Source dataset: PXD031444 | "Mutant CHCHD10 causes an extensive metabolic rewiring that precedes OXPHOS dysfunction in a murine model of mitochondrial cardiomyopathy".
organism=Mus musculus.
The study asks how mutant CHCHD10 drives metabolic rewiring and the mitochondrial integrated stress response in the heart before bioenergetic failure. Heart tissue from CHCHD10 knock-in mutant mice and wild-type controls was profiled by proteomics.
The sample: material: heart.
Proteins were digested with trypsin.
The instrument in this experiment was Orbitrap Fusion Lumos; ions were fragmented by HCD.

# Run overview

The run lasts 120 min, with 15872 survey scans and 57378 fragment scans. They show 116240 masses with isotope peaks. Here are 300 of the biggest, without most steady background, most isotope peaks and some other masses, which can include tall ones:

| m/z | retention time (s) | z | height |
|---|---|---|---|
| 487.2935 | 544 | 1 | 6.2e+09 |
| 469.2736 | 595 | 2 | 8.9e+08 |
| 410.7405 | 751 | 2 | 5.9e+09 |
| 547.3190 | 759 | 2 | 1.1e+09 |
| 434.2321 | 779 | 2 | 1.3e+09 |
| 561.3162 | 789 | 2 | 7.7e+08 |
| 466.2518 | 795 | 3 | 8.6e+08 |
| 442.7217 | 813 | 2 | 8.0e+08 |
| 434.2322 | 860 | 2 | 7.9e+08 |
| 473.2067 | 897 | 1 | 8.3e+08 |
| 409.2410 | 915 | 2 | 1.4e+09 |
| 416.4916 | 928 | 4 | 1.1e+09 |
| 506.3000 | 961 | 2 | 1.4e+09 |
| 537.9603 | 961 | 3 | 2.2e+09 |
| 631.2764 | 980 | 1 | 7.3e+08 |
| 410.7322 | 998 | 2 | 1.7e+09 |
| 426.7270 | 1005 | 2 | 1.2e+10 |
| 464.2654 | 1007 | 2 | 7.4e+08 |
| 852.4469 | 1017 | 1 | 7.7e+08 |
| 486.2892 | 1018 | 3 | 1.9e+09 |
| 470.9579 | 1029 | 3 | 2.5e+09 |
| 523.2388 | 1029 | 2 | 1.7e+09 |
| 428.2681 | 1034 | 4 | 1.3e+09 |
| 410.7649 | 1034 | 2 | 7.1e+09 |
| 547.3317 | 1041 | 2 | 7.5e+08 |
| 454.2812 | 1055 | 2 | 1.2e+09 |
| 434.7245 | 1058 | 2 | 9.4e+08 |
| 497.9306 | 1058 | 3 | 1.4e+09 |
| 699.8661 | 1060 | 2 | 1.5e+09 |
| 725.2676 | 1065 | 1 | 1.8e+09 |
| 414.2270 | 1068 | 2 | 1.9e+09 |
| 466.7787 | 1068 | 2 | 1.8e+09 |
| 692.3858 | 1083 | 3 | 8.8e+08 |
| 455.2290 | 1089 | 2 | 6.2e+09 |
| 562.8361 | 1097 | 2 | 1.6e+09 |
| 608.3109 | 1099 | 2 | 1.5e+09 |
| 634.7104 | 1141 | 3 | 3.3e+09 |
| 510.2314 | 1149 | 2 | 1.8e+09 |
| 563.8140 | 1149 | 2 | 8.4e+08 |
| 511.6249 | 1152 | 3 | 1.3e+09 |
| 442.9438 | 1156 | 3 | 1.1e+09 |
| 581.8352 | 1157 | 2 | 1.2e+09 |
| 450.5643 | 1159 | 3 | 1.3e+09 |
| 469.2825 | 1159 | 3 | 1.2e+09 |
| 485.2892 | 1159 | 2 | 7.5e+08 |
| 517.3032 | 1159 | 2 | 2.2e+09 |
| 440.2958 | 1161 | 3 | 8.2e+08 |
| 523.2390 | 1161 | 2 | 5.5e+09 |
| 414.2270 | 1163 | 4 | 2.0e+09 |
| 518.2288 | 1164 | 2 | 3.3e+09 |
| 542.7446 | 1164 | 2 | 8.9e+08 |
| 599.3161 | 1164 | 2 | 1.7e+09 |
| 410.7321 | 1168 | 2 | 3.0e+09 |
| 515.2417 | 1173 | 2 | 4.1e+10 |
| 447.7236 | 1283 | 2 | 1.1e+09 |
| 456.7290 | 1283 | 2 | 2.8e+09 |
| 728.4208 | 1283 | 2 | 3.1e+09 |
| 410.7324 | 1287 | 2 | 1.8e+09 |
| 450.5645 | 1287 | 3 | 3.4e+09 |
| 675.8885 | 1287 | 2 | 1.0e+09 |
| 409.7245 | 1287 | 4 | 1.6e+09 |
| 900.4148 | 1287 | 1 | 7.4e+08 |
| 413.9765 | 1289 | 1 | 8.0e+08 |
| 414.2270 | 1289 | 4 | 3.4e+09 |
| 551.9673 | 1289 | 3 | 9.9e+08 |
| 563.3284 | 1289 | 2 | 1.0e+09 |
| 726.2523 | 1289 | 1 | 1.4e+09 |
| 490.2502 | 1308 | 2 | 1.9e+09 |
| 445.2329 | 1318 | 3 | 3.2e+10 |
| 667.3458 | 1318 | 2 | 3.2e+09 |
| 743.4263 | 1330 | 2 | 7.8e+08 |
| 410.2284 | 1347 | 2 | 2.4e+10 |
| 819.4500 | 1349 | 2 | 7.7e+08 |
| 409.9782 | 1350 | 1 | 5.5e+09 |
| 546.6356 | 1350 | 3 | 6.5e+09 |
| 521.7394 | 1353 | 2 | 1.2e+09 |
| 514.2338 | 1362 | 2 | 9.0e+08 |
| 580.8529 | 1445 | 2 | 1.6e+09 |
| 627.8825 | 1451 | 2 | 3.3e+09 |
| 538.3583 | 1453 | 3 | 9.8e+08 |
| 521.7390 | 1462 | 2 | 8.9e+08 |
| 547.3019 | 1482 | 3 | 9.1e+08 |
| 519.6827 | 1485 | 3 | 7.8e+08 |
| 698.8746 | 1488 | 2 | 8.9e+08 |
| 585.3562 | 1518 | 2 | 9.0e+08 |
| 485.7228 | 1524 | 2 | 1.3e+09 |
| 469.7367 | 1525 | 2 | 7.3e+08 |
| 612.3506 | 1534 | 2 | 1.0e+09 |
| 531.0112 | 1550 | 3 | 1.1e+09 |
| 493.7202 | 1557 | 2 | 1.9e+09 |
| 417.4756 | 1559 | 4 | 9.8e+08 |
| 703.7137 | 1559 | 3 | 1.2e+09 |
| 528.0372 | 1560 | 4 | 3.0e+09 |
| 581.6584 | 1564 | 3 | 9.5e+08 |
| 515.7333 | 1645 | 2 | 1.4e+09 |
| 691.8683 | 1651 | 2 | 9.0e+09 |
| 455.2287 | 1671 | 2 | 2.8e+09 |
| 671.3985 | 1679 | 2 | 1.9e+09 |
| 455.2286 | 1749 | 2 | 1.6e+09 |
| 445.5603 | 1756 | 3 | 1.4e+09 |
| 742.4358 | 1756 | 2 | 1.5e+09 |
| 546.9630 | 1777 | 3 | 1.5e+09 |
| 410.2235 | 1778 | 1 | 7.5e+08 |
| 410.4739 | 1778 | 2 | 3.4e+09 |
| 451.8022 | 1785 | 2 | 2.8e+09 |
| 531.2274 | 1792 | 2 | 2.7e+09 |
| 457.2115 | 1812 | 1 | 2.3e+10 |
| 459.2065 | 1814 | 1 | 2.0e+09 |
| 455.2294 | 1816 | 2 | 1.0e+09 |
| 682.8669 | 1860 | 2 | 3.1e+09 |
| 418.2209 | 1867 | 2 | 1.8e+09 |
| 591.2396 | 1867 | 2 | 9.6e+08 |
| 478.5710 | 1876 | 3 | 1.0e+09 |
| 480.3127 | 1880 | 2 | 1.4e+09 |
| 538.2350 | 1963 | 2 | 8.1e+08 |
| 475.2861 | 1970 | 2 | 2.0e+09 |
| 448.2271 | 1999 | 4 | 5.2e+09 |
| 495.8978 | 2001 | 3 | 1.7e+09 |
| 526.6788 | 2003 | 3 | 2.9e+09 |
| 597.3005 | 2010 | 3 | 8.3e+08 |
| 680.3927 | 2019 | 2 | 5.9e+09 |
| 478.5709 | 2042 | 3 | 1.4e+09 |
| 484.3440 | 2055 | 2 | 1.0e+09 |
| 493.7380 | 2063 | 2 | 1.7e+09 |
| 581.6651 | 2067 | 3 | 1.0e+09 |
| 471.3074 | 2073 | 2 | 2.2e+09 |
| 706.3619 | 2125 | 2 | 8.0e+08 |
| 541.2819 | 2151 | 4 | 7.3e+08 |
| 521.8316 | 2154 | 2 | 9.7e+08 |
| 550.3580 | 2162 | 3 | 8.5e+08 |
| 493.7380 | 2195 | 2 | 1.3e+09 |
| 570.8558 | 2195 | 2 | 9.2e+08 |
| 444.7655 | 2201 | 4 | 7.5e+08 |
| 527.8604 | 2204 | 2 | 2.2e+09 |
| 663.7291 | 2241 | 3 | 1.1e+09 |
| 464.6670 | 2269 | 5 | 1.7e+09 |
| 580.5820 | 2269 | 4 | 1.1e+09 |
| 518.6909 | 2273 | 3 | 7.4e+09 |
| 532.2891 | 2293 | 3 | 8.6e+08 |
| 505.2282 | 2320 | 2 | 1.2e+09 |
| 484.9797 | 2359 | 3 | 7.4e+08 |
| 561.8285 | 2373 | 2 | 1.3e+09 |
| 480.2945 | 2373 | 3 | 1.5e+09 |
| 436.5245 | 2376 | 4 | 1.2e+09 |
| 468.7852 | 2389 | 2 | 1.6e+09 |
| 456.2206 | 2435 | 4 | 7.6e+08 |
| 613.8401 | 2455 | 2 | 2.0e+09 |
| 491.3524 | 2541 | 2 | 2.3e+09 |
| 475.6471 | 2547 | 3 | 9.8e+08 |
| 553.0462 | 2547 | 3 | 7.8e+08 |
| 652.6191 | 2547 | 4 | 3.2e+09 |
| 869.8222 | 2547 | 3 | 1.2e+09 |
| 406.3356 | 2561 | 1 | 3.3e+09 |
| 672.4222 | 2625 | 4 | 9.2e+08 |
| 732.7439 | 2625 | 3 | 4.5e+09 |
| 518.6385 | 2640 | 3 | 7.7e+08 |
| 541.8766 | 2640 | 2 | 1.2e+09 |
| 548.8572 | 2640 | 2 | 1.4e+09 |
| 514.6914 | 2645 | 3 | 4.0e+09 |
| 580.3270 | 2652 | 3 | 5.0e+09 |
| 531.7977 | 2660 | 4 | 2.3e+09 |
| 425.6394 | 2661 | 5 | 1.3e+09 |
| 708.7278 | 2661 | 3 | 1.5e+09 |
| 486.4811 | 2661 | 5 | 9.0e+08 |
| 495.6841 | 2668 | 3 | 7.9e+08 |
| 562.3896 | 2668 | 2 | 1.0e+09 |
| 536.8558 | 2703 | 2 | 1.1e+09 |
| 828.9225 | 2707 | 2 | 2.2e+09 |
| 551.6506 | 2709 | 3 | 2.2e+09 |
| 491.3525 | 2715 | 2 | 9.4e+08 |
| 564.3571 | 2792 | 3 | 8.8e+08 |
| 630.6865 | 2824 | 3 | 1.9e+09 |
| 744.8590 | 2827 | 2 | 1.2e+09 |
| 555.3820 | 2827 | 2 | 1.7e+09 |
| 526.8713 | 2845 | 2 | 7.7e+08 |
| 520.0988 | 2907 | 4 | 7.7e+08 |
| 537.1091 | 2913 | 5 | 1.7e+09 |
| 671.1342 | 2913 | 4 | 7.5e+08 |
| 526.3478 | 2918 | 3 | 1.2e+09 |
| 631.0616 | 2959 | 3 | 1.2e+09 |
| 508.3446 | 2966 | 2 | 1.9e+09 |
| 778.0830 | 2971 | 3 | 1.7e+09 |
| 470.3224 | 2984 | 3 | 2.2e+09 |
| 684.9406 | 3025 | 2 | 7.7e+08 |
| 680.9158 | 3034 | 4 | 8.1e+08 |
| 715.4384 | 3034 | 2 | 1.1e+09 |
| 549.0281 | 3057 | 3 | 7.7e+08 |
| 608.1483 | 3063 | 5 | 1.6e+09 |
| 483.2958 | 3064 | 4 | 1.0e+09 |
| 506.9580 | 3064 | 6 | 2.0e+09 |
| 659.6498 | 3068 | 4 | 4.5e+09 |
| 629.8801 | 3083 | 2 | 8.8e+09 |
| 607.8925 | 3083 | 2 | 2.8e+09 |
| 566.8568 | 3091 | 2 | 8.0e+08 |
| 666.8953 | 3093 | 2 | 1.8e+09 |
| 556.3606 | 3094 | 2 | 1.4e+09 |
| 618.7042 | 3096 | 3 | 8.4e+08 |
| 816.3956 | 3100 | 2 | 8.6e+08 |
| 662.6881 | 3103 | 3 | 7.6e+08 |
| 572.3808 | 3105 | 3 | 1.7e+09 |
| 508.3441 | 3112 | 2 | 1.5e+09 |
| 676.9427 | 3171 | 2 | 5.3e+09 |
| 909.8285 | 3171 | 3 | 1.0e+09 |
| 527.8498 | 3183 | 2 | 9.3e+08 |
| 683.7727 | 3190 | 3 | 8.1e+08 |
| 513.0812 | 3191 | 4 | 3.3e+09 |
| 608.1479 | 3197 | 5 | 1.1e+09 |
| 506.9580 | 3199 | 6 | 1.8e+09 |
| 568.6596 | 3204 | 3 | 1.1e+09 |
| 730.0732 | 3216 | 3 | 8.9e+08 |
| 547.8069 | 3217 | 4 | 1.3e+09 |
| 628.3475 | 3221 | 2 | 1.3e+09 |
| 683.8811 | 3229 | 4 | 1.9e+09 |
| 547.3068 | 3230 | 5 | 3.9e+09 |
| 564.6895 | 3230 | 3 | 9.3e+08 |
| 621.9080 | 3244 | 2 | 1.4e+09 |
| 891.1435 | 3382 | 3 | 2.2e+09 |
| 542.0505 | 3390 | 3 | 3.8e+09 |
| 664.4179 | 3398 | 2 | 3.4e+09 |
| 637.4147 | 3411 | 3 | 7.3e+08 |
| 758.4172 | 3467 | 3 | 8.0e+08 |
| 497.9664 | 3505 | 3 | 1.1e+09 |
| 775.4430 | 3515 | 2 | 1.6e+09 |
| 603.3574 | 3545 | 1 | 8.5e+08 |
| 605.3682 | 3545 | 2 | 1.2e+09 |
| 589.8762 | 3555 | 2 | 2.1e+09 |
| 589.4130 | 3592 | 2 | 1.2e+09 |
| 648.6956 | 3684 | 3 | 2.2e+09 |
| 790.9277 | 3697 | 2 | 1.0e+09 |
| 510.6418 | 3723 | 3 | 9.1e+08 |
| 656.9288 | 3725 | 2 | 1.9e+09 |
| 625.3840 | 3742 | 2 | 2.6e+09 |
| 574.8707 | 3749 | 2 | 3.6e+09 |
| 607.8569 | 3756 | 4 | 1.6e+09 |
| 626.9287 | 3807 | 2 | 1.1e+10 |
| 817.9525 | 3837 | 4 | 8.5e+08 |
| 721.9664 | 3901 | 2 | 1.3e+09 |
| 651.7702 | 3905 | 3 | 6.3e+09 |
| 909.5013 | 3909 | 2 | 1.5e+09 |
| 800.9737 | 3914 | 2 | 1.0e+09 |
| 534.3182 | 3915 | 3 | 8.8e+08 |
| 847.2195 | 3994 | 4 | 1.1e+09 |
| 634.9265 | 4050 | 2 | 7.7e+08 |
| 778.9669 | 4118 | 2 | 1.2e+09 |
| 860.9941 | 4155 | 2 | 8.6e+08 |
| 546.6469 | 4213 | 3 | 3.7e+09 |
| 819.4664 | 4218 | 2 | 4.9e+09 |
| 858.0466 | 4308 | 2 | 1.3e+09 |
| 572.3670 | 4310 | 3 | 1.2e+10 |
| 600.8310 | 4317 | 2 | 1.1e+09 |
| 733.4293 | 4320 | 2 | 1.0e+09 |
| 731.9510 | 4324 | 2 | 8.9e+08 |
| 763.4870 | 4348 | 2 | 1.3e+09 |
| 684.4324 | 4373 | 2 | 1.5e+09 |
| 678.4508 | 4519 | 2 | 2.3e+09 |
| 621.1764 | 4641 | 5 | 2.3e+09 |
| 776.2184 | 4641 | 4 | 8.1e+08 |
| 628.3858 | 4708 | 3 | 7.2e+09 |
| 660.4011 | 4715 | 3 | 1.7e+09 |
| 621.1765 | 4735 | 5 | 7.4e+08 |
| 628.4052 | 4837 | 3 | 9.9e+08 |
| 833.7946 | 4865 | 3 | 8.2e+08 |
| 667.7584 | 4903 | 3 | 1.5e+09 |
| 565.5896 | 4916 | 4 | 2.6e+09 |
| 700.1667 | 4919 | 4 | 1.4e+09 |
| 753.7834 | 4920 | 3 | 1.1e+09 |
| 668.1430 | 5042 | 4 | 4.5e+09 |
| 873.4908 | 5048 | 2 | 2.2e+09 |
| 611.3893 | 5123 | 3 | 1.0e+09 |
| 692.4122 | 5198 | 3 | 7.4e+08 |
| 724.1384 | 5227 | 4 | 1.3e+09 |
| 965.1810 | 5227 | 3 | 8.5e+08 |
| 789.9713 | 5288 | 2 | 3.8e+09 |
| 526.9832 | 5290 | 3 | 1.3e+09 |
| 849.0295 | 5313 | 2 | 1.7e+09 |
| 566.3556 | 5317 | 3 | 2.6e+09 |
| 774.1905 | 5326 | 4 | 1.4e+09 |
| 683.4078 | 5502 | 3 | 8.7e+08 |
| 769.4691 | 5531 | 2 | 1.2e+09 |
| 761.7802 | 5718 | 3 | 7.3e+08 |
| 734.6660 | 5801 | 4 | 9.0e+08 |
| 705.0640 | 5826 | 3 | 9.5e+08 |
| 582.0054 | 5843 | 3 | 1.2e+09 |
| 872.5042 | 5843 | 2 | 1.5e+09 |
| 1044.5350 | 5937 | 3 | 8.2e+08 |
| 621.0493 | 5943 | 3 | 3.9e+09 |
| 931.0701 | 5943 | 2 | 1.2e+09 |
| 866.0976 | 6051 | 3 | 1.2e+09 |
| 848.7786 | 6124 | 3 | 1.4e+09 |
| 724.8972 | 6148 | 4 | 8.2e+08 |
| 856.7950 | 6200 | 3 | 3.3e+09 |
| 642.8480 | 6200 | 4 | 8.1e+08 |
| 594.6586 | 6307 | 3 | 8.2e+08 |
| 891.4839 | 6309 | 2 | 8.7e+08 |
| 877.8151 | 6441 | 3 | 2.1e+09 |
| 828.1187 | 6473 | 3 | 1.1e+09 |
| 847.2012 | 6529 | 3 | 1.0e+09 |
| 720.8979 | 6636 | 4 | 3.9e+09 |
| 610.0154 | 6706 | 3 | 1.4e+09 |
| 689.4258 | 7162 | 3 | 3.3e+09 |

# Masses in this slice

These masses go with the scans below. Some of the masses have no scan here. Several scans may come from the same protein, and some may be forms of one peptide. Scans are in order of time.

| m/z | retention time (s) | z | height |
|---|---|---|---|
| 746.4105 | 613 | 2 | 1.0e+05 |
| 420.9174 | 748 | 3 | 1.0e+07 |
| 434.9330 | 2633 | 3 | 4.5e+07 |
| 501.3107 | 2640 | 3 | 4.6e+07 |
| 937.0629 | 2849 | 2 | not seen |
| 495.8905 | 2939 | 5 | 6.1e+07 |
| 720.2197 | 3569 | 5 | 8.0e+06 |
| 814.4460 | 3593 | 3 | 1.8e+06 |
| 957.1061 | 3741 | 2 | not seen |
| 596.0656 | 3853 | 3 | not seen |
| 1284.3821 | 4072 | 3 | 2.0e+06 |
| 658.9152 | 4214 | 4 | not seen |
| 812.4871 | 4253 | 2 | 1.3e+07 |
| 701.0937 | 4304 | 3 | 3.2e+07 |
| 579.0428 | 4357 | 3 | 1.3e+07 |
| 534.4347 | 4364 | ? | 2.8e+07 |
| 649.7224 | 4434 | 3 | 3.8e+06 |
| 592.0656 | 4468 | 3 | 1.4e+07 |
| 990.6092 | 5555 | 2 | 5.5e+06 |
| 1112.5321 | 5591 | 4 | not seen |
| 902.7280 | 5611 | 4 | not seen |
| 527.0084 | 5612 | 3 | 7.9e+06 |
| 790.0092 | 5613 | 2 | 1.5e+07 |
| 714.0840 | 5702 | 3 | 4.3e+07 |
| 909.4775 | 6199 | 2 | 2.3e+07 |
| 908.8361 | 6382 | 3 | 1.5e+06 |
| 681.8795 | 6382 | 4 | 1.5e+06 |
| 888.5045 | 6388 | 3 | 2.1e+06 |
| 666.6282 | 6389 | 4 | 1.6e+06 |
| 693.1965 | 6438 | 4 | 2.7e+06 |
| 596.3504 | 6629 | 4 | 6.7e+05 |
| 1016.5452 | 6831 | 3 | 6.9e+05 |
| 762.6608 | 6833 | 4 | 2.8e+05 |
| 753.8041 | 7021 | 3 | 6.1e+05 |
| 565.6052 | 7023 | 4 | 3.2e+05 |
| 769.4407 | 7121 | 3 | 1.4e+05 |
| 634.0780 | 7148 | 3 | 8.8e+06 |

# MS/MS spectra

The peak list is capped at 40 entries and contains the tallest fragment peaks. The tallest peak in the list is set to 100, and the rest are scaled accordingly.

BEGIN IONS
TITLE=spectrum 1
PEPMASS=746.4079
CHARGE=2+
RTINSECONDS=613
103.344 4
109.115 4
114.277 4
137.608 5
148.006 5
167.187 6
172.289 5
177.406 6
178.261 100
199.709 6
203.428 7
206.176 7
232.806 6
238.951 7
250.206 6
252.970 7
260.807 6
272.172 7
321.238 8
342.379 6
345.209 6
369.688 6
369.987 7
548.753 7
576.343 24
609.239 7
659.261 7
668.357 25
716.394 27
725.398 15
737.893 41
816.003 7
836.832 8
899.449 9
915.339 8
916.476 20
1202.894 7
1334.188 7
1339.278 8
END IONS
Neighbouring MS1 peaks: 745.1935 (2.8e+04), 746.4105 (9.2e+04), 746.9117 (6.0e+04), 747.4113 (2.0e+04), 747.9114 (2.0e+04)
Peaks accounted for: y2 at 272.172, y7 at 916.476, b2 at 576.343, y7-NH3 at 899.449, p-NH3^2 at 737.893
Hits:
- [TMTpro]-RDPNNYRPR: very low

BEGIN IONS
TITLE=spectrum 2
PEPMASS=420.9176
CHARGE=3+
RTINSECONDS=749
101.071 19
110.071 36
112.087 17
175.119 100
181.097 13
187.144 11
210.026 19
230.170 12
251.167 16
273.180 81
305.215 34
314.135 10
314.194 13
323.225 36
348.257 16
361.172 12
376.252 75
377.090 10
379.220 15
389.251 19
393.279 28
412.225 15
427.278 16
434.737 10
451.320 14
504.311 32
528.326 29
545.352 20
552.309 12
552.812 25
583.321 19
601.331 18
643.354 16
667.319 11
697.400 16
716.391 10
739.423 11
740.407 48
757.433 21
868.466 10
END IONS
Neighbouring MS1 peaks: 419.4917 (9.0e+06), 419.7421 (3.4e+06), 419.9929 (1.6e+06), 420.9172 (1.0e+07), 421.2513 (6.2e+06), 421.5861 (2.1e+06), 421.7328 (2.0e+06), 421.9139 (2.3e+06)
Peaks accounted for: y1 at 175.119, y4 at 545.352, y4^2 at 273.180, y6 at 757.433, y6^2 at 379.220, b1 at 376.252, b2 at 504.311, b4 at 716.391, y2-NH3 at 314.194, y3-NH3 at 427.278, y4-NH3 at 528.326, y5-NH3 at 643.354, y6-H2O at 739.423, y6-NH3 at 740.407, y7-NH3 at 868.466, y7-NH3^2 at 434.737, a1 at 348.257, int PDT at 314.135, int PDTLR at 583.321, imm(Q) at 101.071, imm(R-NH3) at 112.087, whole tag at 305.215
Hits:
- [TMTpro]-AQPDTLRR: very high

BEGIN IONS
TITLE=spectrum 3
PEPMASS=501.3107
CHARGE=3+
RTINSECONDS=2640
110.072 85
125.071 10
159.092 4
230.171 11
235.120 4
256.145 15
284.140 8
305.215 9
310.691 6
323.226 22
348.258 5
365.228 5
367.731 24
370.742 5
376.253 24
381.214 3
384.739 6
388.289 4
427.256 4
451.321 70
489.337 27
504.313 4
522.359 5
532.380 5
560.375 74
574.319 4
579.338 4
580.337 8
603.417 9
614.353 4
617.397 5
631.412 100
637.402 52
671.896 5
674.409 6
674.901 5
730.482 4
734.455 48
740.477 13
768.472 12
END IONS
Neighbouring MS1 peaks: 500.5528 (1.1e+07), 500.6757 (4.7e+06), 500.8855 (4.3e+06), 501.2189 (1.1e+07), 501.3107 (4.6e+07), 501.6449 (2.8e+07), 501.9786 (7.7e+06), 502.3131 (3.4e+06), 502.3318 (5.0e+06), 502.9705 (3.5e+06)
Peaks accounted for: y1 at 451.321, y2 at 637.402, y3 at 734.455, y3^2 at 367.731, b1 at 376.253, b2 at 489.337, b3 at 560.375, b4 at 631.412, b5 at 768.472, b5^2 at 384.739, y2-NH3^2 at 310.691, a1 at 348.258, a3 at 532.380, a4 at 603.417, a5 at 740.477, int HP at 235.120, int PW-CO at 256.145, int PW at 284.140, imm(H) at 110.072, imm(W) at 159.092, whole tag at 305.215
Hits:
- [TMTpro]-ALAAHPWK[TMTpro]: very high

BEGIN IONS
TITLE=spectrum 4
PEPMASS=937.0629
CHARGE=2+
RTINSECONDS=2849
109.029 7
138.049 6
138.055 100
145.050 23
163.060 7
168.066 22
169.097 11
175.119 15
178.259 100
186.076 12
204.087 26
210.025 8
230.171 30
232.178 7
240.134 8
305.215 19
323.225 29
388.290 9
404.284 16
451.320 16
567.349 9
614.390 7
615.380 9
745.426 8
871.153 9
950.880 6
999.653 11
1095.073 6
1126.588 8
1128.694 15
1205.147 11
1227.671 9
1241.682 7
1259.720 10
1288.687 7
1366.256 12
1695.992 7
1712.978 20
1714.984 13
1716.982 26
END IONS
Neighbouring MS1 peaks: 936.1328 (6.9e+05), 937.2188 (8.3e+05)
Peaks accounted for: y1 at 451.320, y2 at 614.390, y3 at 745.426, b1 at 404.284, b2 at 567.349, b3 at 999.653, b4 at 1128.694, b5 at 1259.720, whole tag at 305.215
Hits:
- [TMTpro]-VYK[TMTpro]EMYK[TMTpro]: high

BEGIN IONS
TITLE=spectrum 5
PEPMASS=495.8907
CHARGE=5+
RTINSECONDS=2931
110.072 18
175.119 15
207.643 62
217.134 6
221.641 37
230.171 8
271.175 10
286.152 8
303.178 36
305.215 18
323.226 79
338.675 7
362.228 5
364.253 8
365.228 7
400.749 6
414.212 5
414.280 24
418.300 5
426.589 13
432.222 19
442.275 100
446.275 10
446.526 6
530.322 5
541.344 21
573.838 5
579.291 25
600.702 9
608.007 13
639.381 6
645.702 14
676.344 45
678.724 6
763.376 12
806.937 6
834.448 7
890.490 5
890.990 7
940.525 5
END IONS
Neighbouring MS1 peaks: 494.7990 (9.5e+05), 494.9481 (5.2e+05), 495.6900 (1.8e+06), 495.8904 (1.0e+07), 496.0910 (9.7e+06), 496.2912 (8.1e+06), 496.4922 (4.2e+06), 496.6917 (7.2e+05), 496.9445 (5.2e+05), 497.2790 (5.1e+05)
Peaks accounted for: nothing assigned
Hits: no confident match

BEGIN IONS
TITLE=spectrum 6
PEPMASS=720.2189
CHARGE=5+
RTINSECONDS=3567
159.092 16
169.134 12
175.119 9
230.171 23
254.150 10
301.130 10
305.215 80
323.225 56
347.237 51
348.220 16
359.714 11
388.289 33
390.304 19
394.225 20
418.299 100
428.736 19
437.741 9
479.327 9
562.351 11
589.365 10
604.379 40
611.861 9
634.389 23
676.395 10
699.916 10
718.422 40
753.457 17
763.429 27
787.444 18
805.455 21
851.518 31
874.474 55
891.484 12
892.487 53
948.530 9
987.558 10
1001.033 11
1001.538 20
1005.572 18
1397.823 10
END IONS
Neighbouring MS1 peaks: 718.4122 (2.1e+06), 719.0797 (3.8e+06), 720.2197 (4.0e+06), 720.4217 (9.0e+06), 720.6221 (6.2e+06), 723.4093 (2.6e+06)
Peaks accounted for: nothing assigned
Hits: none found

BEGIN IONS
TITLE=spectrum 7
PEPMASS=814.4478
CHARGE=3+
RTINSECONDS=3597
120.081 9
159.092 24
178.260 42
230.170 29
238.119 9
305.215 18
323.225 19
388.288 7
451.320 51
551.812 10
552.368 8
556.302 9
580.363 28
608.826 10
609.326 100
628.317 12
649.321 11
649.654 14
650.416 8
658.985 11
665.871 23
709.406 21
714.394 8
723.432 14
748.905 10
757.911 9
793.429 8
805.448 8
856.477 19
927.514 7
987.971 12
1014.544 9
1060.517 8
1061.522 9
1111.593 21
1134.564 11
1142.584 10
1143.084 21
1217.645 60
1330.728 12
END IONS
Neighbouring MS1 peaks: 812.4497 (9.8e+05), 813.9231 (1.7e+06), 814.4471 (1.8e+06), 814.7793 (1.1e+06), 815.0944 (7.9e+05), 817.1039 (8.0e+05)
Peaks accounted for: y1 at 451.320, y2 at 580.363, y3 at 709.406, y4 at 856.477, y5 at 927.514, y6 at 1014.544, y7 at 1111.593, y7^2 at 556.302, b8^2 at 551.812, b9 at 1217.645, b9^2 at 609.326, b10 at 1330.728, b10^2 at 665.871, b11^2 at 714.394, b12^2 at 757.911, b13^2 at 793.429, b12-H2O^2 at 748.905, imm(F) at 120.081, whole tag at 305.215
Hits:
- [TMTpro]-SRGPATVEDLPSAFEEK[TMTpro]: very high

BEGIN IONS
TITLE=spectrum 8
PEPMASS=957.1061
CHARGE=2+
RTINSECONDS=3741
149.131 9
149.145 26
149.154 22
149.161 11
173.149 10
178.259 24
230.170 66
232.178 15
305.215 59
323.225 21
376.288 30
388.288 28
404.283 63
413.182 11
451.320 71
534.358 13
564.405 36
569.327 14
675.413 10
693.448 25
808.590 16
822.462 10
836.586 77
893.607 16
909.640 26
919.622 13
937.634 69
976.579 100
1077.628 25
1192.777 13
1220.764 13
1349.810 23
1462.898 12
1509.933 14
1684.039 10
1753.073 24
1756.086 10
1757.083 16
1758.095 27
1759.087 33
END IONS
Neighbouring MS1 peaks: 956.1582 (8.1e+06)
Peaks accounted for: y1 at 451.320, y2 at 564.405, y3 at 693.448, y5 at 976.579, y6 at 1077.628, y7 at 1509.933, b1 at 404.283, b2 at 836.586, b3 at 937.634, b5 at 1220.764, b6 at 1349.810, b6^2 at 675.413, b7 at 1462.898, b3-H2O at 919.622, a1 at 376.288, a2 at 808.590, a3 at 909.640, a5 at 1192.777, int PWE at 413.182, int K[TMTpro]T at 534.358, whole tag at 305.215
Hits:
- [TMTpro]-VK[TMTpro]TPWELK[TMTpro]: very high

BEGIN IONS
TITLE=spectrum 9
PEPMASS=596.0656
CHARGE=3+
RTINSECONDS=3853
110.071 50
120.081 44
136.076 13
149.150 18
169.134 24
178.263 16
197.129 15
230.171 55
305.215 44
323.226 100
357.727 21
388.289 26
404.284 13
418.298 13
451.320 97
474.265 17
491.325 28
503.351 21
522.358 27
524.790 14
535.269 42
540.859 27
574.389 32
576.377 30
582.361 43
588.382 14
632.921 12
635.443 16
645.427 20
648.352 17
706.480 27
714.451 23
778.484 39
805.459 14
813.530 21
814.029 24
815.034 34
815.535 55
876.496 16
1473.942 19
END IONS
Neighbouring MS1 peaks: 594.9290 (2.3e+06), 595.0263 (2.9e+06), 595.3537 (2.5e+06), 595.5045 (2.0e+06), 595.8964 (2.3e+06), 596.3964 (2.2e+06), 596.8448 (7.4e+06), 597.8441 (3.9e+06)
Peaks accounted for: y1 at 451.320, y2 at 522.358, y3 at 635.443, y4 at 706.480, b3^2 at 491.325, b4^2 at 540.859, b5^2 at 576.377, b6^2 at 632.921, whole tag at 305.215
Hits:
- [TMTpro]-K[TMTpro]LMVALAK[TMTpro]: very high
Another precursor seems to contribute: [TMTpro]-VVAAC[Carbamidomethyl]AMPVMK[TMTpro]/3 at m/z 595.67, with b2 at 503.351, b3 at 574.389, y2 at 582.361, b4 at 645.427, y4 at 778.484, b5 at 805.459, b6 at 876.496

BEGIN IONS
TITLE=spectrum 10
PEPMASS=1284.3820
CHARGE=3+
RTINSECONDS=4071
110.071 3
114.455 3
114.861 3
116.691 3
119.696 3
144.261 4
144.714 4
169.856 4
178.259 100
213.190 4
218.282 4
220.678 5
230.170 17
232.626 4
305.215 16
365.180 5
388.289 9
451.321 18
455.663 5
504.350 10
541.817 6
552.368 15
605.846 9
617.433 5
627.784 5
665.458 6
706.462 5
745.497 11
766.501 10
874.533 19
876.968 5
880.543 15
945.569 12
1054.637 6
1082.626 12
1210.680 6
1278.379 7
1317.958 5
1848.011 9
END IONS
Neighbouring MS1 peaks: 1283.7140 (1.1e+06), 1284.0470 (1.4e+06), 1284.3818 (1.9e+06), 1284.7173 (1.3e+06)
Peaks accounted for: y1 at 451.321, b2 at 504.350, b3 at 617.433, b4 at 745.497, b5 at 874.533, b6 at 945.569, b7 at 1082.626, b7^2 at 541.817, b8 at 1210.680, b8^2 at 605.846, a7 at 1054.637, p-H2O^3 at 1278.379, imm(H) at 110.071, whole tag at 305.215
Hits:
- K[TMTpro]ALQEAHQQTLDDLQAEEDK[TMTpro]VNSLSK[TMTpro]: moderate
- [TMTpro]-KALQEAHQQTLDDLQAEEDK[TMTpro]VNSLSK[TMTpro]: very low
Localization is not certain.

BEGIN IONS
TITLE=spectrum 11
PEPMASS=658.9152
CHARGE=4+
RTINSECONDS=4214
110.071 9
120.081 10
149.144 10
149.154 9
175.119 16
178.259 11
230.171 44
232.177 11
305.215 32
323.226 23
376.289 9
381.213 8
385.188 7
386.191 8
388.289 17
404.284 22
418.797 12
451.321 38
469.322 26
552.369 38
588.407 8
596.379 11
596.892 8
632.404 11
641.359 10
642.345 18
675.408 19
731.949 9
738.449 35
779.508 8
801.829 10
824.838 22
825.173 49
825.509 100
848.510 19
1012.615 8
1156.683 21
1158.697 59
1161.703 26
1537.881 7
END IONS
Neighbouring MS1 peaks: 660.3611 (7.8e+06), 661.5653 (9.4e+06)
Relative to scan 8, the neutral mass is about 719.43 Da heavier. The peaks in common include that scan's b1, b6^2 and y1.
Peaks accounted for: y1 at 451.321, y2 at 552.369, y3 at 738.449, y8^2 at 848.510, b1 at 404.284, b2^2 at 418.797, b3^2 at 469.322, b6^2 at 675.408, b7^2 at 731.949, b8^3 at 632.404, a1 at 376.289, int TPW at 385.188, whole tag at 305.215
Hits:
- [TMTpro]-VK[TMTpro]TPWELK[TMTpro]WTK[TMTpro]: very high

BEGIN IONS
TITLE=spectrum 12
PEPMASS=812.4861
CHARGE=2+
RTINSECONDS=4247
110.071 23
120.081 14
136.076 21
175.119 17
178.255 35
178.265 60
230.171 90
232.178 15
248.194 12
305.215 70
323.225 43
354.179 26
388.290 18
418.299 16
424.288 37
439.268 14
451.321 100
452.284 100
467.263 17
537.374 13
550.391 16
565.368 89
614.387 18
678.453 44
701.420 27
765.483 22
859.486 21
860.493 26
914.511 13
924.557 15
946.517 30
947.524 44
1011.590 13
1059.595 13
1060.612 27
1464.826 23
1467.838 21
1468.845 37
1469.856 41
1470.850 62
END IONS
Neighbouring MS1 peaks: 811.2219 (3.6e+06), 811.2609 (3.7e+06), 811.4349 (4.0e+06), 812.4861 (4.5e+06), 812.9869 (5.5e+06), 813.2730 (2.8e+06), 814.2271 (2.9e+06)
Peaks accounted for: nothing assigned
Hits: unidentified

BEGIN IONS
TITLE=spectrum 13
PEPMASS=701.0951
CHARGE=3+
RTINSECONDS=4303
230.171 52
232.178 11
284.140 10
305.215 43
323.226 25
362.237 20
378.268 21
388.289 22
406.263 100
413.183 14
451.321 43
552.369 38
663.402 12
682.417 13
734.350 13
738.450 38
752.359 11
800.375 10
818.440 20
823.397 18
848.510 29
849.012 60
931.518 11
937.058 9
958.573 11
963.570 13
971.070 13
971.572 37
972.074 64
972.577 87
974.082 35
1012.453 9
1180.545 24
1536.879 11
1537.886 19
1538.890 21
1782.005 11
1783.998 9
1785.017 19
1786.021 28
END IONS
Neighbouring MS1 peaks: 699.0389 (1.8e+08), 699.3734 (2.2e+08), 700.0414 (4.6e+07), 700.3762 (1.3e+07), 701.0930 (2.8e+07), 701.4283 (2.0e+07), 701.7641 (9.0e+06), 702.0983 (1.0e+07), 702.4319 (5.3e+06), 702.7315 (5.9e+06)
Against scan 11, the neutral mass is about 531.37 Da lighter. Recurring here: that scan's y1, y2, y3 and y8^2.
Peaks accounted for: y1 at 451.321, y2 at 552.369, y3 at 738.450, y8^2 at 848.510, b1 at 406.263, b4 at 818.440, b5 at 931.518, b6^2 at 682.417, a1 at 378.268, int PWE at 413.183, int PWELK[TMTpro] at 958.573, whole tag at 305.215, y8^2 iso1 at 849.012
Hits:
- [TMTpro]-TPWELK[TMTpro]WTK[TMTpro]: very high

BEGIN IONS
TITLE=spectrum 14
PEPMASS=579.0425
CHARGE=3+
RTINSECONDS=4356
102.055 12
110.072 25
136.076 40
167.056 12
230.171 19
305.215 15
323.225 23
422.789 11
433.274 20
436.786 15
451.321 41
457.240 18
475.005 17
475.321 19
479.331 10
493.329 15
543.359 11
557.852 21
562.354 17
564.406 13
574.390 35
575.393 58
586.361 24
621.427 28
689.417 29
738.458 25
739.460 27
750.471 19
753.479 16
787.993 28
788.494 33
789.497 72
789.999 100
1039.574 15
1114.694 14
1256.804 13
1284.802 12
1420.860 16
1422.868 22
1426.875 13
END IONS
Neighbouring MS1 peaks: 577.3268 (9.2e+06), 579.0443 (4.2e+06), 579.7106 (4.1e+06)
Peaks accounted for: y1 at 451.321, y2 at 564.406, y3 at 621.427, y4 at 750.471, b5^2 at 436.786, b6^2 at 493.329, b7 at 1114.694, b7^2 at 557.852, b8^2 at 586.361, b9 at 1284.802, y9-H2O at 1256.804, b2-NH3 at 543.359, imm(E) at 102.055, whole tag at 305.215
Hits:
- [TMTpro]-RVLQALEGLK[TMTpro]: very high

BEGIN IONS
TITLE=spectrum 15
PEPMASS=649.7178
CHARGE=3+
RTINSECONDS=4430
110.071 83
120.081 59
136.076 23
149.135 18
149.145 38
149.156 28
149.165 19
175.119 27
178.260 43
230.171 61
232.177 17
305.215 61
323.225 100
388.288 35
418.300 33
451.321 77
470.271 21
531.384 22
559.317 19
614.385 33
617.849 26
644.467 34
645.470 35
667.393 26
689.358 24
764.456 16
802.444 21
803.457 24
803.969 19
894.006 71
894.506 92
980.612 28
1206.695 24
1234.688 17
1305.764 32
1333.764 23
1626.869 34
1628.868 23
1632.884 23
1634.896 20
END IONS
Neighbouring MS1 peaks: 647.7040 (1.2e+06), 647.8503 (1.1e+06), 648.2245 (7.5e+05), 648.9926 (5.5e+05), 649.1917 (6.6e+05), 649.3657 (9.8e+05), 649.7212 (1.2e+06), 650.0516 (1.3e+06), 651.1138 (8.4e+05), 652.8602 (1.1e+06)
Peaks accounted for: y2 at 614.385, y6 at 980.612, y10^2 at 764.456, b8 at 1234.688, b8^2 at 617.849, b9 at 1333.764, b2-NH3 at 559.317, a8 at 1206.695, a9 at 1305.764, imm(F) at 120.081, imm(Y) at 136.076, whole tag at 305.215
Hits:
- [TMTpro]-DRPFFPGLVK[TMTpro]Y: low

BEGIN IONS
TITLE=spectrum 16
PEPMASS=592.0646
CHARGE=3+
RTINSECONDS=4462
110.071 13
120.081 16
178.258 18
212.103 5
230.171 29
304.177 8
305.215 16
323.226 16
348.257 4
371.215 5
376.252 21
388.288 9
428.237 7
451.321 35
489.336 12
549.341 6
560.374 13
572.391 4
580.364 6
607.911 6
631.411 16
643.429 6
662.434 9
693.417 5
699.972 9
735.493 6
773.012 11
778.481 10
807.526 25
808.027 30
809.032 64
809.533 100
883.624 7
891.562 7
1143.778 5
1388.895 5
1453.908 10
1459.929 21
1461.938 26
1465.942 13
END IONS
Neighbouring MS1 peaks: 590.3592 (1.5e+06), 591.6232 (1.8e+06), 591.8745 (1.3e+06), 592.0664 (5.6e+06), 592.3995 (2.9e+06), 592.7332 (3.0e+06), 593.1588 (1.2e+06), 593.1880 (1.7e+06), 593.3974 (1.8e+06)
Peaks accounted for: y1 at 451.321, y2 at 883.624, y4 at 1143.778, y4^2 at 572.391, y5^2 at 607.911, y6^2 at 643.429, y7^2 at 699.972, b1 at 376.252, b2 at 489.336, b3 at 560.374, b4 at 631.411, b5 at 778.481, b6 at 891.562, b7^2 at 662.434, a1 at 348.257, imm(F) at 120.081, whole tag at 305.215
Hits:
- [TMTpro]-ALAAFLK[TMTpro]K[TMTpro]: very high

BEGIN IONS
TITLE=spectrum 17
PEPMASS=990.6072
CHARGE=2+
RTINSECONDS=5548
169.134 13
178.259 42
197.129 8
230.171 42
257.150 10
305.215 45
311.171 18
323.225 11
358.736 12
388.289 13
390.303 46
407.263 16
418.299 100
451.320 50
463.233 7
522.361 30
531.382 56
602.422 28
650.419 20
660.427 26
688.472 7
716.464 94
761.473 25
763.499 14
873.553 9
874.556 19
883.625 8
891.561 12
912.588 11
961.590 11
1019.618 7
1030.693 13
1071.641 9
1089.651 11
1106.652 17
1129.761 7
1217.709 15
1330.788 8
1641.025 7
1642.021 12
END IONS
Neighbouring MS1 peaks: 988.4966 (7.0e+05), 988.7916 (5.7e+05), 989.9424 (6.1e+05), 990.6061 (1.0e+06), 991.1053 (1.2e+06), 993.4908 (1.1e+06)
Peaks accounted for: y1 at 451.320, y2 at 522.361, y3 at 650.419, y4 at 763.499, y5 at 891.561, y6 at 1019.618, y7 at 1106.652, b1 at 418.299, b2 at 531.382, b3 at 660.427, b4 at 761.473, b5 at 874.556, b6 at 961.590, b7 at 1089.651, b8 at 1217.709, b9 at 1330.788, b7-H2O at 1071.641, a1 at 390.303, whole tag at 305.215
Hits:
- [TMTpro]-IIETLSQQLQAK[TMTpro]: very high

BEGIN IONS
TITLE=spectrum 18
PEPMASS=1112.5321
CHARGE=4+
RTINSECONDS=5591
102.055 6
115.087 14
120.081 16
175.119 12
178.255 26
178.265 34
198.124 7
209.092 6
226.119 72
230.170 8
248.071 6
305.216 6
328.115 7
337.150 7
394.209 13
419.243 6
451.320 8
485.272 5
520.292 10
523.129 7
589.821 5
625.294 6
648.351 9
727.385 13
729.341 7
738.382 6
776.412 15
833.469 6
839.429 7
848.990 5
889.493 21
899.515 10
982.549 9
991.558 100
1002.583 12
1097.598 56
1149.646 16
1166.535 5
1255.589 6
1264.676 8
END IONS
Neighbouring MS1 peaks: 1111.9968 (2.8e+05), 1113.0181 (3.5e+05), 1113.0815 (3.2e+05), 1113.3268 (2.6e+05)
Peaks accounted for: y1 at 175.119, y3 at 419.243, y4 at 520.292, y5 at 648.351, y6 at 776.412, y7 at 889.493, y8 at 1002.583, y9 at 1149.646, y10 at 1264.676, y11^2 at 848.990, y12^2 at 899.515, y14^2 at 991.558, y16^2 at 1097.598, y14-H2O^2 at 982.549, int PQ-CO at 198.124, int PQ at 226.119, int SC[Carbamidomethyl] at 248.071, int DPD at 328.115, int PQPA at 394.209, int C[Carbamidomethyl]C[Carbamidomethyl]SD at 523.129, int PSTK[TMTpro]D at 833.469, imm(E) at 102.055, imm(F) at 120.081, whole tag at 305.216
Hits:
- [Acetyl]-AEPQPASSGLTDETAFSC[Carbamidomethyl]C[Carbamidomethyl]SDPDPSTK[TMTpro]DFLLQQTMLR: high

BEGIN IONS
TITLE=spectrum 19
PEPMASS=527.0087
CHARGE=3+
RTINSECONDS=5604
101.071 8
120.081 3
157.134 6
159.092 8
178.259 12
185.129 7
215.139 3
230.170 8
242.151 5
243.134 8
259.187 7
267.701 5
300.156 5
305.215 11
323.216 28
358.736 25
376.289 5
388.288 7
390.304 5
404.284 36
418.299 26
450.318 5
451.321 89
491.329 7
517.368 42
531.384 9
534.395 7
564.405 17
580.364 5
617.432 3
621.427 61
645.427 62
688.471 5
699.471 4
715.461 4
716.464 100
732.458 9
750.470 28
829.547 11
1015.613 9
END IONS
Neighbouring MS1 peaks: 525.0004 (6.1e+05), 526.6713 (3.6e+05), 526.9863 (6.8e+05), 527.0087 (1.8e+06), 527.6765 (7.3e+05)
Against scan 14, the neutral mass is about 156.10 Da lighter. The peaks in common include that scan's y1, y2, y3 and y4.
Peaks accounted for: y1 at 451.321, y2 at 564.405, y3 at 621.427, y4 at 750.470, b1 at 404.284, b2 at 517.368, b3 at 645.427, b4 at 716.464, b5 at 829.547, b7 at 1015.613, y4-H2O at 732.458, a1 at 376.289, a3 at 617.432, a4 at 688.471, int AL-CO at 157.134, int AL at 185.129, int LE-CO at 215.139, int LQ at 242.151, int LE at 243.134, int LEG at 300.156, imm(Q) at 101.071, whole tag at 305.215
Hits:
- [TMTpro]-VLQALEGLK[TMTpro]: very high

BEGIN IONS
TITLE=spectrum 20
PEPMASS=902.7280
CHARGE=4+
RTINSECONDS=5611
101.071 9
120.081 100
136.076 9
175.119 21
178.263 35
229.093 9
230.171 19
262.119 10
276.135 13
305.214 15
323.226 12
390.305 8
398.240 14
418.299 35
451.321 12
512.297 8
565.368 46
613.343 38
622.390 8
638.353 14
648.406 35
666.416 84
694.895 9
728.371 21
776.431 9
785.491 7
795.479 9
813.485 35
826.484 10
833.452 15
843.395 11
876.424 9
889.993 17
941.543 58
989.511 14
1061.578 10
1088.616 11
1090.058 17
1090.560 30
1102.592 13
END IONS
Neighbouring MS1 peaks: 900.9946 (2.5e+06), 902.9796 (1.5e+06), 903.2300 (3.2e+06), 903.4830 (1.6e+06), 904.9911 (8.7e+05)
Peaks accounted for: y1 at 175.119, y4 at 512.297, y5 at 613.343, y6 at 728.371, y7 at 843.395, y8^2 at 638.353, y9^2 at 694.895, y10^2 at 776.431, y11^2 at 833.452, y12^2 at 889.993, y16^2 at 1090.058, b1 at 418.299, b2 at 565.368, b3 at 666.416, b4 at 813.485, b5 at 941.543, b6 at 1088.616, b3-H2O at 648.406, b4-H2O at 795.479, a1 at 390.305, a4 at 785.491, int NN at 229.093, int FN at 262.119, int FQ at 276.135, imm(Q) at 101.071, imm(F) at 120.081, imm(Y) at 136.076, whole tag at 305.214, y16^2 iso1 at 1090.560
Hits:
- [TMTpro]-LFTFQFNNLGNNDINYIK[TMTpro]DDTSHIR: very high

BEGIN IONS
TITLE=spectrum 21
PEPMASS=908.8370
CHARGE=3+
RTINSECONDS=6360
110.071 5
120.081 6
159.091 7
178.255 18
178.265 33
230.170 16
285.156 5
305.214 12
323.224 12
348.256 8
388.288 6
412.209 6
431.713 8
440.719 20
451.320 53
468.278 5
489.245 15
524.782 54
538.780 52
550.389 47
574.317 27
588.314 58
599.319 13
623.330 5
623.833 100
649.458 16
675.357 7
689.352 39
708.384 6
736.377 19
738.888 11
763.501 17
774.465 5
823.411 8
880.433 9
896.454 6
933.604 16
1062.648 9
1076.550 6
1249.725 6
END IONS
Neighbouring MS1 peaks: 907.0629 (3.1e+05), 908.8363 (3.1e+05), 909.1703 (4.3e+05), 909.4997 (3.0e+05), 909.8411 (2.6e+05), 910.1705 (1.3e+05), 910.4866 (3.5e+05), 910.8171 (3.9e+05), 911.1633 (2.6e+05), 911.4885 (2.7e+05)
Peaks accounted for: y1 at 451.320, y2 at 550.389, y3 at 649.458, y4 at 763.501, y6 at 933.604, y7 at 1062.648, b1 at 468.278, b2 at 599.319, b3 at 736.377, b4 at 823.411, b4^2 at 412.209, b5 at 880.433, b5^2 at 440.719, b6^2 at 489.245, b7 at 1076.550, b7^2 at 538.780, b8^2 at 588.314, b9^2 at 623.833, b10^2 at 689.352, b11^2 at 738.888, b13^2 at 896.454, b5-H2O^2 at 431.713, a3 at 708.384, int GLN at 285.156, imm(H) at 110.071, imm(W) at 159.091, whole tag at 305.214
Hits:
- [TMTpro]-YMHSGPVVAMVWEGLNVVK[TMTpro]: very high

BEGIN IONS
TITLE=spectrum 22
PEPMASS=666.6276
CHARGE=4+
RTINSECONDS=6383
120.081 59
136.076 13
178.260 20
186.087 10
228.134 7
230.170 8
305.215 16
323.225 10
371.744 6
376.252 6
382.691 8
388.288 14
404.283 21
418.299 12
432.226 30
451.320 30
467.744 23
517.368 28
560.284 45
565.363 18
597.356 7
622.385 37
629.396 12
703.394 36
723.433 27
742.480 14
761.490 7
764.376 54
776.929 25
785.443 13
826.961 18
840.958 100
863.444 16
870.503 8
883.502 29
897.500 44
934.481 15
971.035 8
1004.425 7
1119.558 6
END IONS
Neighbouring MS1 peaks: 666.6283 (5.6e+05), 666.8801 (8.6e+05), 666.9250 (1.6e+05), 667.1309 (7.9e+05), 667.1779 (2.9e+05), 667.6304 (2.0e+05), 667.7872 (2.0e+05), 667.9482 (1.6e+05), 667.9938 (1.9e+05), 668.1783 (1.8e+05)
Peaks accounted for: y1 at 451.320, y2 at 565.363, y3 at 622.385, y4 at 723.433, y5 at 870.503, b1 at 404.283, b2 at 517.368, b4 at 761.490, b7^2 at 597.356, b9^2 at 703.394, b10^2 at 776.929, b11^2 at 840.958, b12^2 at 897.500, b13^2 at 971.035, imm(F) at 120.081, whole tag at 305.215
Hits:
- [TMTpro]-VLPFFERPDFQLFTGNK[TMTpro]: very high

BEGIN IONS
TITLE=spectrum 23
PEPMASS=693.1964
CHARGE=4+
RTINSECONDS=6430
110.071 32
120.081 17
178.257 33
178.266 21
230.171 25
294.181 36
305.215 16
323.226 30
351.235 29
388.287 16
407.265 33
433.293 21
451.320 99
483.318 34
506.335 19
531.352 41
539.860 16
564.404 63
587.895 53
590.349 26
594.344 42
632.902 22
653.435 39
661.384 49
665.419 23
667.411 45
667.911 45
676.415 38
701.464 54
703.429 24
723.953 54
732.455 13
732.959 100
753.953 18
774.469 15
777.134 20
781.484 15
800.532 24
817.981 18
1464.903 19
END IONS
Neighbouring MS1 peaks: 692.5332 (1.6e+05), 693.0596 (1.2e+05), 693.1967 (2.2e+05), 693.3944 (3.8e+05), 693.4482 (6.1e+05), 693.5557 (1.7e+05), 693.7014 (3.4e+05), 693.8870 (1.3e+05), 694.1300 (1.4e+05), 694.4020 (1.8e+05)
Peaks accounted for: y1 at 451.320, y2 at 564.404, y3 at 701.464, y3^2 at 351.235, y4 at 800.532, y9^2 at 653.435, b3^2 at 483.318, b4^2 at 539.860, b5^2 at 632.902, b6^2 at 676.415, b7 at 1464.903, b7^2 at 732.959, b8^2 at 781.484, b4-NH3^2 at 531.352, b6-H2O^2 at 667.411, b7-H2O^2 at 723.953, int PPV at 294.181, int LPPV at 407.265, int PPVLV at 506.335, imm(H) at 110.071, whole tag at 305.215, b6-H2O^2 iso1 at 667.911
Hits:
- [TMTpro]-K[TMTpro]LDLWSLPPVLVVHLK[TMTpro]: very high

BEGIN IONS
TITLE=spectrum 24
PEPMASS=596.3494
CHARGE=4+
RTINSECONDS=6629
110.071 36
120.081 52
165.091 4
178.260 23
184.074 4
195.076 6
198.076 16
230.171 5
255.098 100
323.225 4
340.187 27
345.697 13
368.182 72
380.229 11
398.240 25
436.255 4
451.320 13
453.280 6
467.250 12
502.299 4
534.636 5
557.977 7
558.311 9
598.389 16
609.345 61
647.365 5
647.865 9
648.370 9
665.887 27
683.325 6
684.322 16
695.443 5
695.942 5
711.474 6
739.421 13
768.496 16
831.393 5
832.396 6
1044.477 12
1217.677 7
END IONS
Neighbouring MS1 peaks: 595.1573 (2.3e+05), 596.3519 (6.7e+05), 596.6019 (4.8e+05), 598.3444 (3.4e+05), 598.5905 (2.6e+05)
Peaks accounted for: y1 at 451.320, y2 at 598.389, y3 at 711.474, y4 at 768.496, y5^2 at 453.280, b3^2 at 345.697, b6^2 at 502.299, b8 at 1217.677, b8^2 at 609.345, b9^2 at 665.887, b10^2 at 739.421, b12^3 at 557.977, imm(H) at 110.071, imm(F) at 120.081, b12^3 iso1 at 558.311
Hits:
- [TMTpro]-RNDSIIVDIFHGLFK[TMTpro]: very high

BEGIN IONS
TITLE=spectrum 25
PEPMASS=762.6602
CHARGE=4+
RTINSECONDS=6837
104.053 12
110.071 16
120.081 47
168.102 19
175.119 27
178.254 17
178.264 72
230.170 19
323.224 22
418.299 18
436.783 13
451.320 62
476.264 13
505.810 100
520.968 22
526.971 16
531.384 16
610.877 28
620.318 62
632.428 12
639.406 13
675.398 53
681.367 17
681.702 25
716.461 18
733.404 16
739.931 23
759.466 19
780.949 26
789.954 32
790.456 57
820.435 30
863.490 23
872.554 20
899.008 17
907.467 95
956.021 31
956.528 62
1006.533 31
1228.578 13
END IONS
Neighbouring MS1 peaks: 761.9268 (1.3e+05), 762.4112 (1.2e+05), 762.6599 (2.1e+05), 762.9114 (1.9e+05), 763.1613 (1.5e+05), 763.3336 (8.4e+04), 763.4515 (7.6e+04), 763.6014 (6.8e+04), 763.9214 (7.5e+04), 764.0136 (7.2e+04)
Peaks accounted for: y1 at 175.119, y4 at 476.264, y6 at 620.318, y7 at 733.404, y8 at 820.435, y9 at 907.467, y10 at 1006.533, b4^2 at 505.810, b6^2 at 610.877, b7^2 at 675.398, b9^2 at 789.954, b10^2 at 863.490, b11^2 at 899.008, b12^2 at 956.021, b9-H2O^2 at 780.949, imm(M) at 104.053, imm(F) at 120.081, b9^2 iso1 at 790.456, b12^2 iso1 at 956.528
Hits:
- [TMTpro]-GSEK[TMTpro]PLEQTFANMVSSLGSGMIR: very high

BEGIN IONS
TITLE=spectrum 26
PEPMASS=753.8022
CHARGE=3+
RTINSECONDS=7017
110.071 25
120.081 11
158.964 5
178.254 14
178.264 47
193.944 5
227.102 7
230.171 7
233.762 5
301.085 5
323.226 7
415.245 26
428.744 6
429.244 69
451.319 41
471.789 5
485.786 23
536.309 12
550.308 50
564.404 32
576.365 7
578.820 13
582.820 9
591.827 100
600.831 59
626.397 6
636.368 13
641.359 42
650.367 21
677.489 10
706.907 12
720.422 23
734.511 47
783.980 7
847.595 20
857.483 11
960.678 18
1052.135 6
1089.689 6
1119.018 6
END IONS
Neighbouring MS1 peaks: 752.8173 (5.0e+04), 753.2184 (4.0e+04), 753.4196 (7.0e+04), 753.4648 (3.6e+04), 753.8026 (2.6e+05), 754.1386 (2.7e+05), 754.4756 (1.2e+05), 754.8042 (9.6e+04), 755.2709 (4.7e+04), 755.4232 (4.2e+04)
Peaks accounted for: y1 at 451.319, y2 at 564.404, y3 at 677.489, y4 at 734.511, y5 at 847.595, y6 at 960.678, b3 at 576.365, b5 at 720.422, b6 at 857.483, b6^2 at 429.244, b7^2 at 485.786, b8^2 at 550.308, b9^2 at 600.831, b10^2 at 650.367, b11^2 at 706.907, b9-H2O^2 at 591.827, b10-H2O^2 at 641.359, imm(H) at 110.071
Hits:
- [TMTpro]-SALSGHLETVILGLLK[TMTpro]: very high

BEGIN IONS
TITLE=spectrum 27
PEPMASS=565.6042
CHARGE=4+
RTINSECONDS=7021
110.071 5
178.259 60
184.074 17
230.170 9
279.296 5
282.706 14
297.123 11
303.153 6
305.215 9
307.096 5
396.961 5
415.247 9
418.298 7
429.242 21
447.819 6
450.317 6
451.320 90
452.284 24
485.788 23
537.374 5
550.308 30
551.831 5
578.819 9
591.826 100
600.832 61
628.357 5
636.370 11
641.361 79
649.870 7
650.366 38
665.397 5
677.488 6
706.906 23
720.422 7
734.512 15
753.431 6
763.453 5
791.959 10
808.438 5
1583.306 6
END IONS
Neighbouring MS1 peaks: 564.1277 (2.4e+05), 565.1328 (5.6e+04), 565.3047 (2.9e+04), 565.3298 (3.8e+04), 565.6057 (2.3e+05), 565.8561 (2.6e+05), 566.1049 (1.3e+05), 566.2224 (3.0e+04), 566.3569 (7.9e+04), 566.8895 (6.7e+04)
Same neutral mass as scan 26, in a different charge state and at about the same time. The peaks in common include scan 26's b7^2, b8^2, b9^2, b10^2, b11^2, y1, y3 and y4.
Peaks accounted for: y1 at 451.320, y2^2 at 282.706, y3 at 677.488, y4 at 734.512, b5 at 720.422, b6^2 at 429.242, b7^2 at 485.788, b8^2 at 550.308, b9^2 at 600.832, b10^2 at 650.366, b11^2 at 706.906, b12^2 at 763.453, b13^2 at 791.959, b9-H2O^2 at 591.826, b10-H2O^2 at 641.361, imm(H) at 110.071, whole tag at 305.215
Hits:
- [TMTpro]-SALSGHLETVILGLLK[TMTpro]: very high

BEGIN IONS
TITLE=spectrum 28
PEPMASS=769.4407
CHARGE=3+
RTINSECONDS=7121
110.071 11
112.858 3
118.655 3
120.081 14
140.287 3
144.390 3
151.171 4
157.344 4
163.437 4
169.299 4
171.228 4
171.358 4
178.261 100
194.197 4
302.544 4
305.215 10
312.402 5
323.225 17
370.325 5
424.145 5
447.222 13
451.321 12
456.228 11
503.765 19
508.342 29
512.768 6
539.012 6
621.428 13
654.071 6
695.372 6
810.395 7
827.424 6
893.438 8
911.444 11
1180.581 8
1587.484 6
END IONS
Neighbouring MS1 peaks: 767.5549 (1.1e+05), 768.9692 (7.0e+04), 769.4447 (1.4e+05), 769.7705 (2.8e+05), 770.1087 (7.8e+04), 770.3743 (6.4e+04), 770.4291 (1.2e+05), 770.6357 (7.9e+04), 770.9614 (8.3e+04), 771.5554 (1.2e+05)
Peaks accounted for: y1 at 451.321, y2 at 508.342, y3 at 621.428, b4 at 695.372, b5 at 810.395, b6 at 911.444, b6-H2O at 893.438, b9-H2O at 1180.581, imm(F) at 120.081, whole tag at 305.215
Hits:
- [TMTpro]-STAMDTLSSLVFQLGK[TMTpro]: high

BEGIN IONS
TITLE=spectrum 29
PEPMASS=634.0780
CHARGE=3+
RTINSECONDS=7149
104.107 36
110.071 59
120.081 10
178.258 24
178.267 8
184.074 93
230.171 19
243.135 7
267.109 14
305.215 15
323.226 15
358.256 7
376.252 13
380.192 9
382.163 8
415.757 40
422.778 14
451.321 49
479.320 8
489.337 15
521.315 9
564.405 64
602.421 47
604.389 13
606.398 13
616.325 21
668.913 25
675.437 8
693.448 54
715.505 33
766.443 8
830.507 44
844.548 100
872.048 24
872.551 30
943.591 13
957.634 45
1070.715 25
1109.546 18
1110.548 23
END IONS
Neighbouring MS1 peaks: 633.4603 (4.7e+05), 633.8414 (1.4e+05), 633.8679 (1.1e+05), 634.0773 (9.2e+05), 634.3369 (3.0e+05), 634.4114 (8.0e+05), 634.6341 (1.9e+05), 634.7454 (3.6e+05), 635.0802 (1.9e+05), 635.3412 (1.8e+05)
Peaks accounted for: y1 at 451.321, y2 at 564.405, y3 at 693.448, y4 at 830.507, y4^2 at 415.757, y5 at 943.591, b1 at 376.252, b2 at 489.337, b3 at 602.421, b4 at 715.505, b5 at 844.548, b6 at 957.634, b7 at 1070.715, b8^2 at 604.389, b9^2 at 668.913, y3-H2O at 675.437, int LE at 243.135, int HE at 267.109, int LHE at 380.192, imm(H) at 110.071, whole tag at 305.215
Hits:
- [TMTpro]-ALLLEILHEIK[TMTpro]: very high

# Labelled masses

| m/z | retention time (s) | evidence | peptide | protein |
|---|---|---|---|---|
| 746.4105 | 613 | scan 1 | [TMTpro]-RDPNNYRPR (only a guess) | Abce1, if the peptide is right |
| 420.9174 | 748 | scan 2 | [TMTpro]-AQPDTLRR | Rhog |
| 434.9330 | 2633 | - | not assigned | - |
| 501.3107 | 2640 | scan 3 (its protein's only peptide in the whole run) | [TMTpro]-ALAAHPWK[TMTpro] | Mpv17 (rests on one peptide) |
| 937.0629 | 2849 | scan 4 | [TMTpro]-VYK[TMTpro]EMYK[TMTpro] | Anxa2 |
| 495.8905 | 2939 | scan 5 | not assigned | - |
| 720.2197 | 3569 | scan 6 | not assigned | - |
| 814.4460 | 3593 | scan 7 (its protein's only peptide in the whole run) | [TMTpro]-SRGPATVEDLPSAFEEK[TMTpro] | Gipc1 (rests on one peptide) |
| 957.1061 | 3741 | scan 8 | [TMTpro]-VK[TMTpro]TPWELK[TMTpro] | Mtatp8 |
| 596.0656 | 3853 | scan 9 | [TMTpro]-K[TMTpro]LMVALAK[TMTpro] | Anxa2 |
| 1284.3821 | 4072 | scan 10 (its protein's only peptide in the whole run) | K[TMTpro]ALQEAHQQTLDDLQAEEDK[TMTpro]VNSLSK[TMTpro] (site uncertain) | Myh3 (rests on one peptide) |
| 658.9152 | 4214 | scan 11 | [TMTpro]-VK[TMTpro]TPWELK[TMTpro]WTK[TMTpro] | Mtatp8 |
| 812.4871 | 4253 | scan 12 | not assigned | - |
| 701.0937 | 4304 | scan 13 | [TMTpro]-TPWELK[TMTpro]WTK[TMTpro] | Mtatp8 |
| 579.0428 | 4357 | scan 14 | [TMTpro]-RVLQALEGLK[TMTpro] | Rps19 |
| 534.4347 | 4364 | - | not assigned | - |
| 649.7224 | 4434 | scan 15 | [TMTpro]-DRPFFPGLVK[TMTpro]Y (only a guess) | Nme2, if the peptide is right |
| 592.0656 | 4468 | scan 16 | [TMTpro]-ALAAFLK[TMTpro]K[TMTpro] | Rps19 |
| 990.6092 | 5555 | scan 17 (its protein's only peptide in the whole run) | [TMTpro]-IIETLSQQLQAK[TMTpro] | Pfdn2 (rests on one peptide) |
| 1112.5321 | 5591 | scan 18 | [Acetyl]-AEPQPASSGLTDETAFSC[Carbamidomethyl]C[Carbamidomethyl]SDPDPSTK[TMTpro]DFLLQQTMLR | Glo1 |
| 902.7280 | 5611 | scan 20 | [TMTpro]-LFTFQFNNLGNNDINYIK[TMTpro]DDTSHIR | Usp15 |
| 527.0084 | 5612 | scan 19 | [TMTpro]-VLQALEGLK[TMTpro] | Rps19 |
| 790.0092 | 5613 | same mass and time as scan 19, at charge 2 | [TMTpro]-VLQALEGLK[TMTpro] | Rps19 |
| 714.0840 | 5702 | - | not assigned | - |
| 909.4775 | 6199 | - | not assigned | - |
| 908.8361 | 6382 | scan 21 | [TMTpro]-YMHSGPVVAMVWEGLNVVK[TMTpro] | a variant or close relative of Nme2 |
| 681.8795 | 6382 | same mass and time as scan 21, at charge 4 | [TMTpro]-YMHSGPVVAMVWEGLNVVK[TMTpro] | a variant or close relative of Nme2 |
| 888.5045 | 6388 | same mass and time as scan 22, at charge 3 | [TMTpro]-VLPFFERPDFQLFTGNK[TMTpro] | Ero1a |
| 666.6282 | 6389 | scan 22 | [TMTpro]-VLPFFERPDFQLFTGNK[TMTpro] | Ero1a |
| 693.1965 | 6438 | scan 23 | [TMTpro]-K[TMTpro]LDLWSLPPVLVVHLK[TMTpro] | Usp15 |
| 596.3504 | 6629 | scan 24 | [TMTpro]-RNDSIIVDIFHGLFK[TMTpro] | Usp15 |
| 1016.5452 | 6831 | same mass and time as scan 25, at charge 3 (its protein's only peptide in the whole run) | [TMTpro]-GSEK[TMTpro]PLEQTFANMVSSLGSGMIR | Sacm1l (rests on one peptide) |
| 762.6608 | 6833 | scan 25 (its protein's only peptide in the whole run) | [TMTpro]-GSEK[TMTpro]PLEQTFANMVSSLGSGMIR | Sacm1l (rests on one peptide) |
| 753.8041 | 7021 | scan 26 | [TMTpro]-SALSGHLETVILGLLK[TMTpro] | Anxa2 |
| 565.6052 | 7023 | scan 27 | [TMTpro]-SALSGHLETVILGLLK[TMTpro] | Anxa2 |
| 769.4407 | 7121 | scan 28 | [TMTpro]-STAMDTLSSLVFQLGK[TMTpro] | Mtor |
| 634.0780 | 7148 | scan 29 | [TMTpro]-ALLLEILHEIK[TMTpro] | Ero1a |

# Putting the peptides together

- Scans 4, 9, 26 and 27: 3 peptides of Annexin A2 (Anxa2, P07356). These scans cover residues 89-104, 146-152 and 169-176 of its 339 residues.
- Scans 8, 11 and 13: 3 peptides of ATP synthase F(0) complex subunit 8 (Mtatp8, P03930). These scans cover residues 47-57 of its 67 residues.
- Scans 14, 16 and 19: 3 peptides of Small ribosomal subunit protein eS19 (Rps19, Q9CZX8). These scans cover residues 17-24 and 102-111 of its 145 residues.
- Scans 20, 23 and 24: 3 peptides of Ubiquitin carboxyl-terminal hydrolase 15 (Usp15, Q8R5H1). These scans cover residues 429-443, 711-735 and 821-836 of its 981 residues.
- Scans 22 and 29: 2 peptides of ERO1-like protein alpha (Ero1a, Q8R180). These scans cover residues 314-330 and 338-348 of its 464 residues.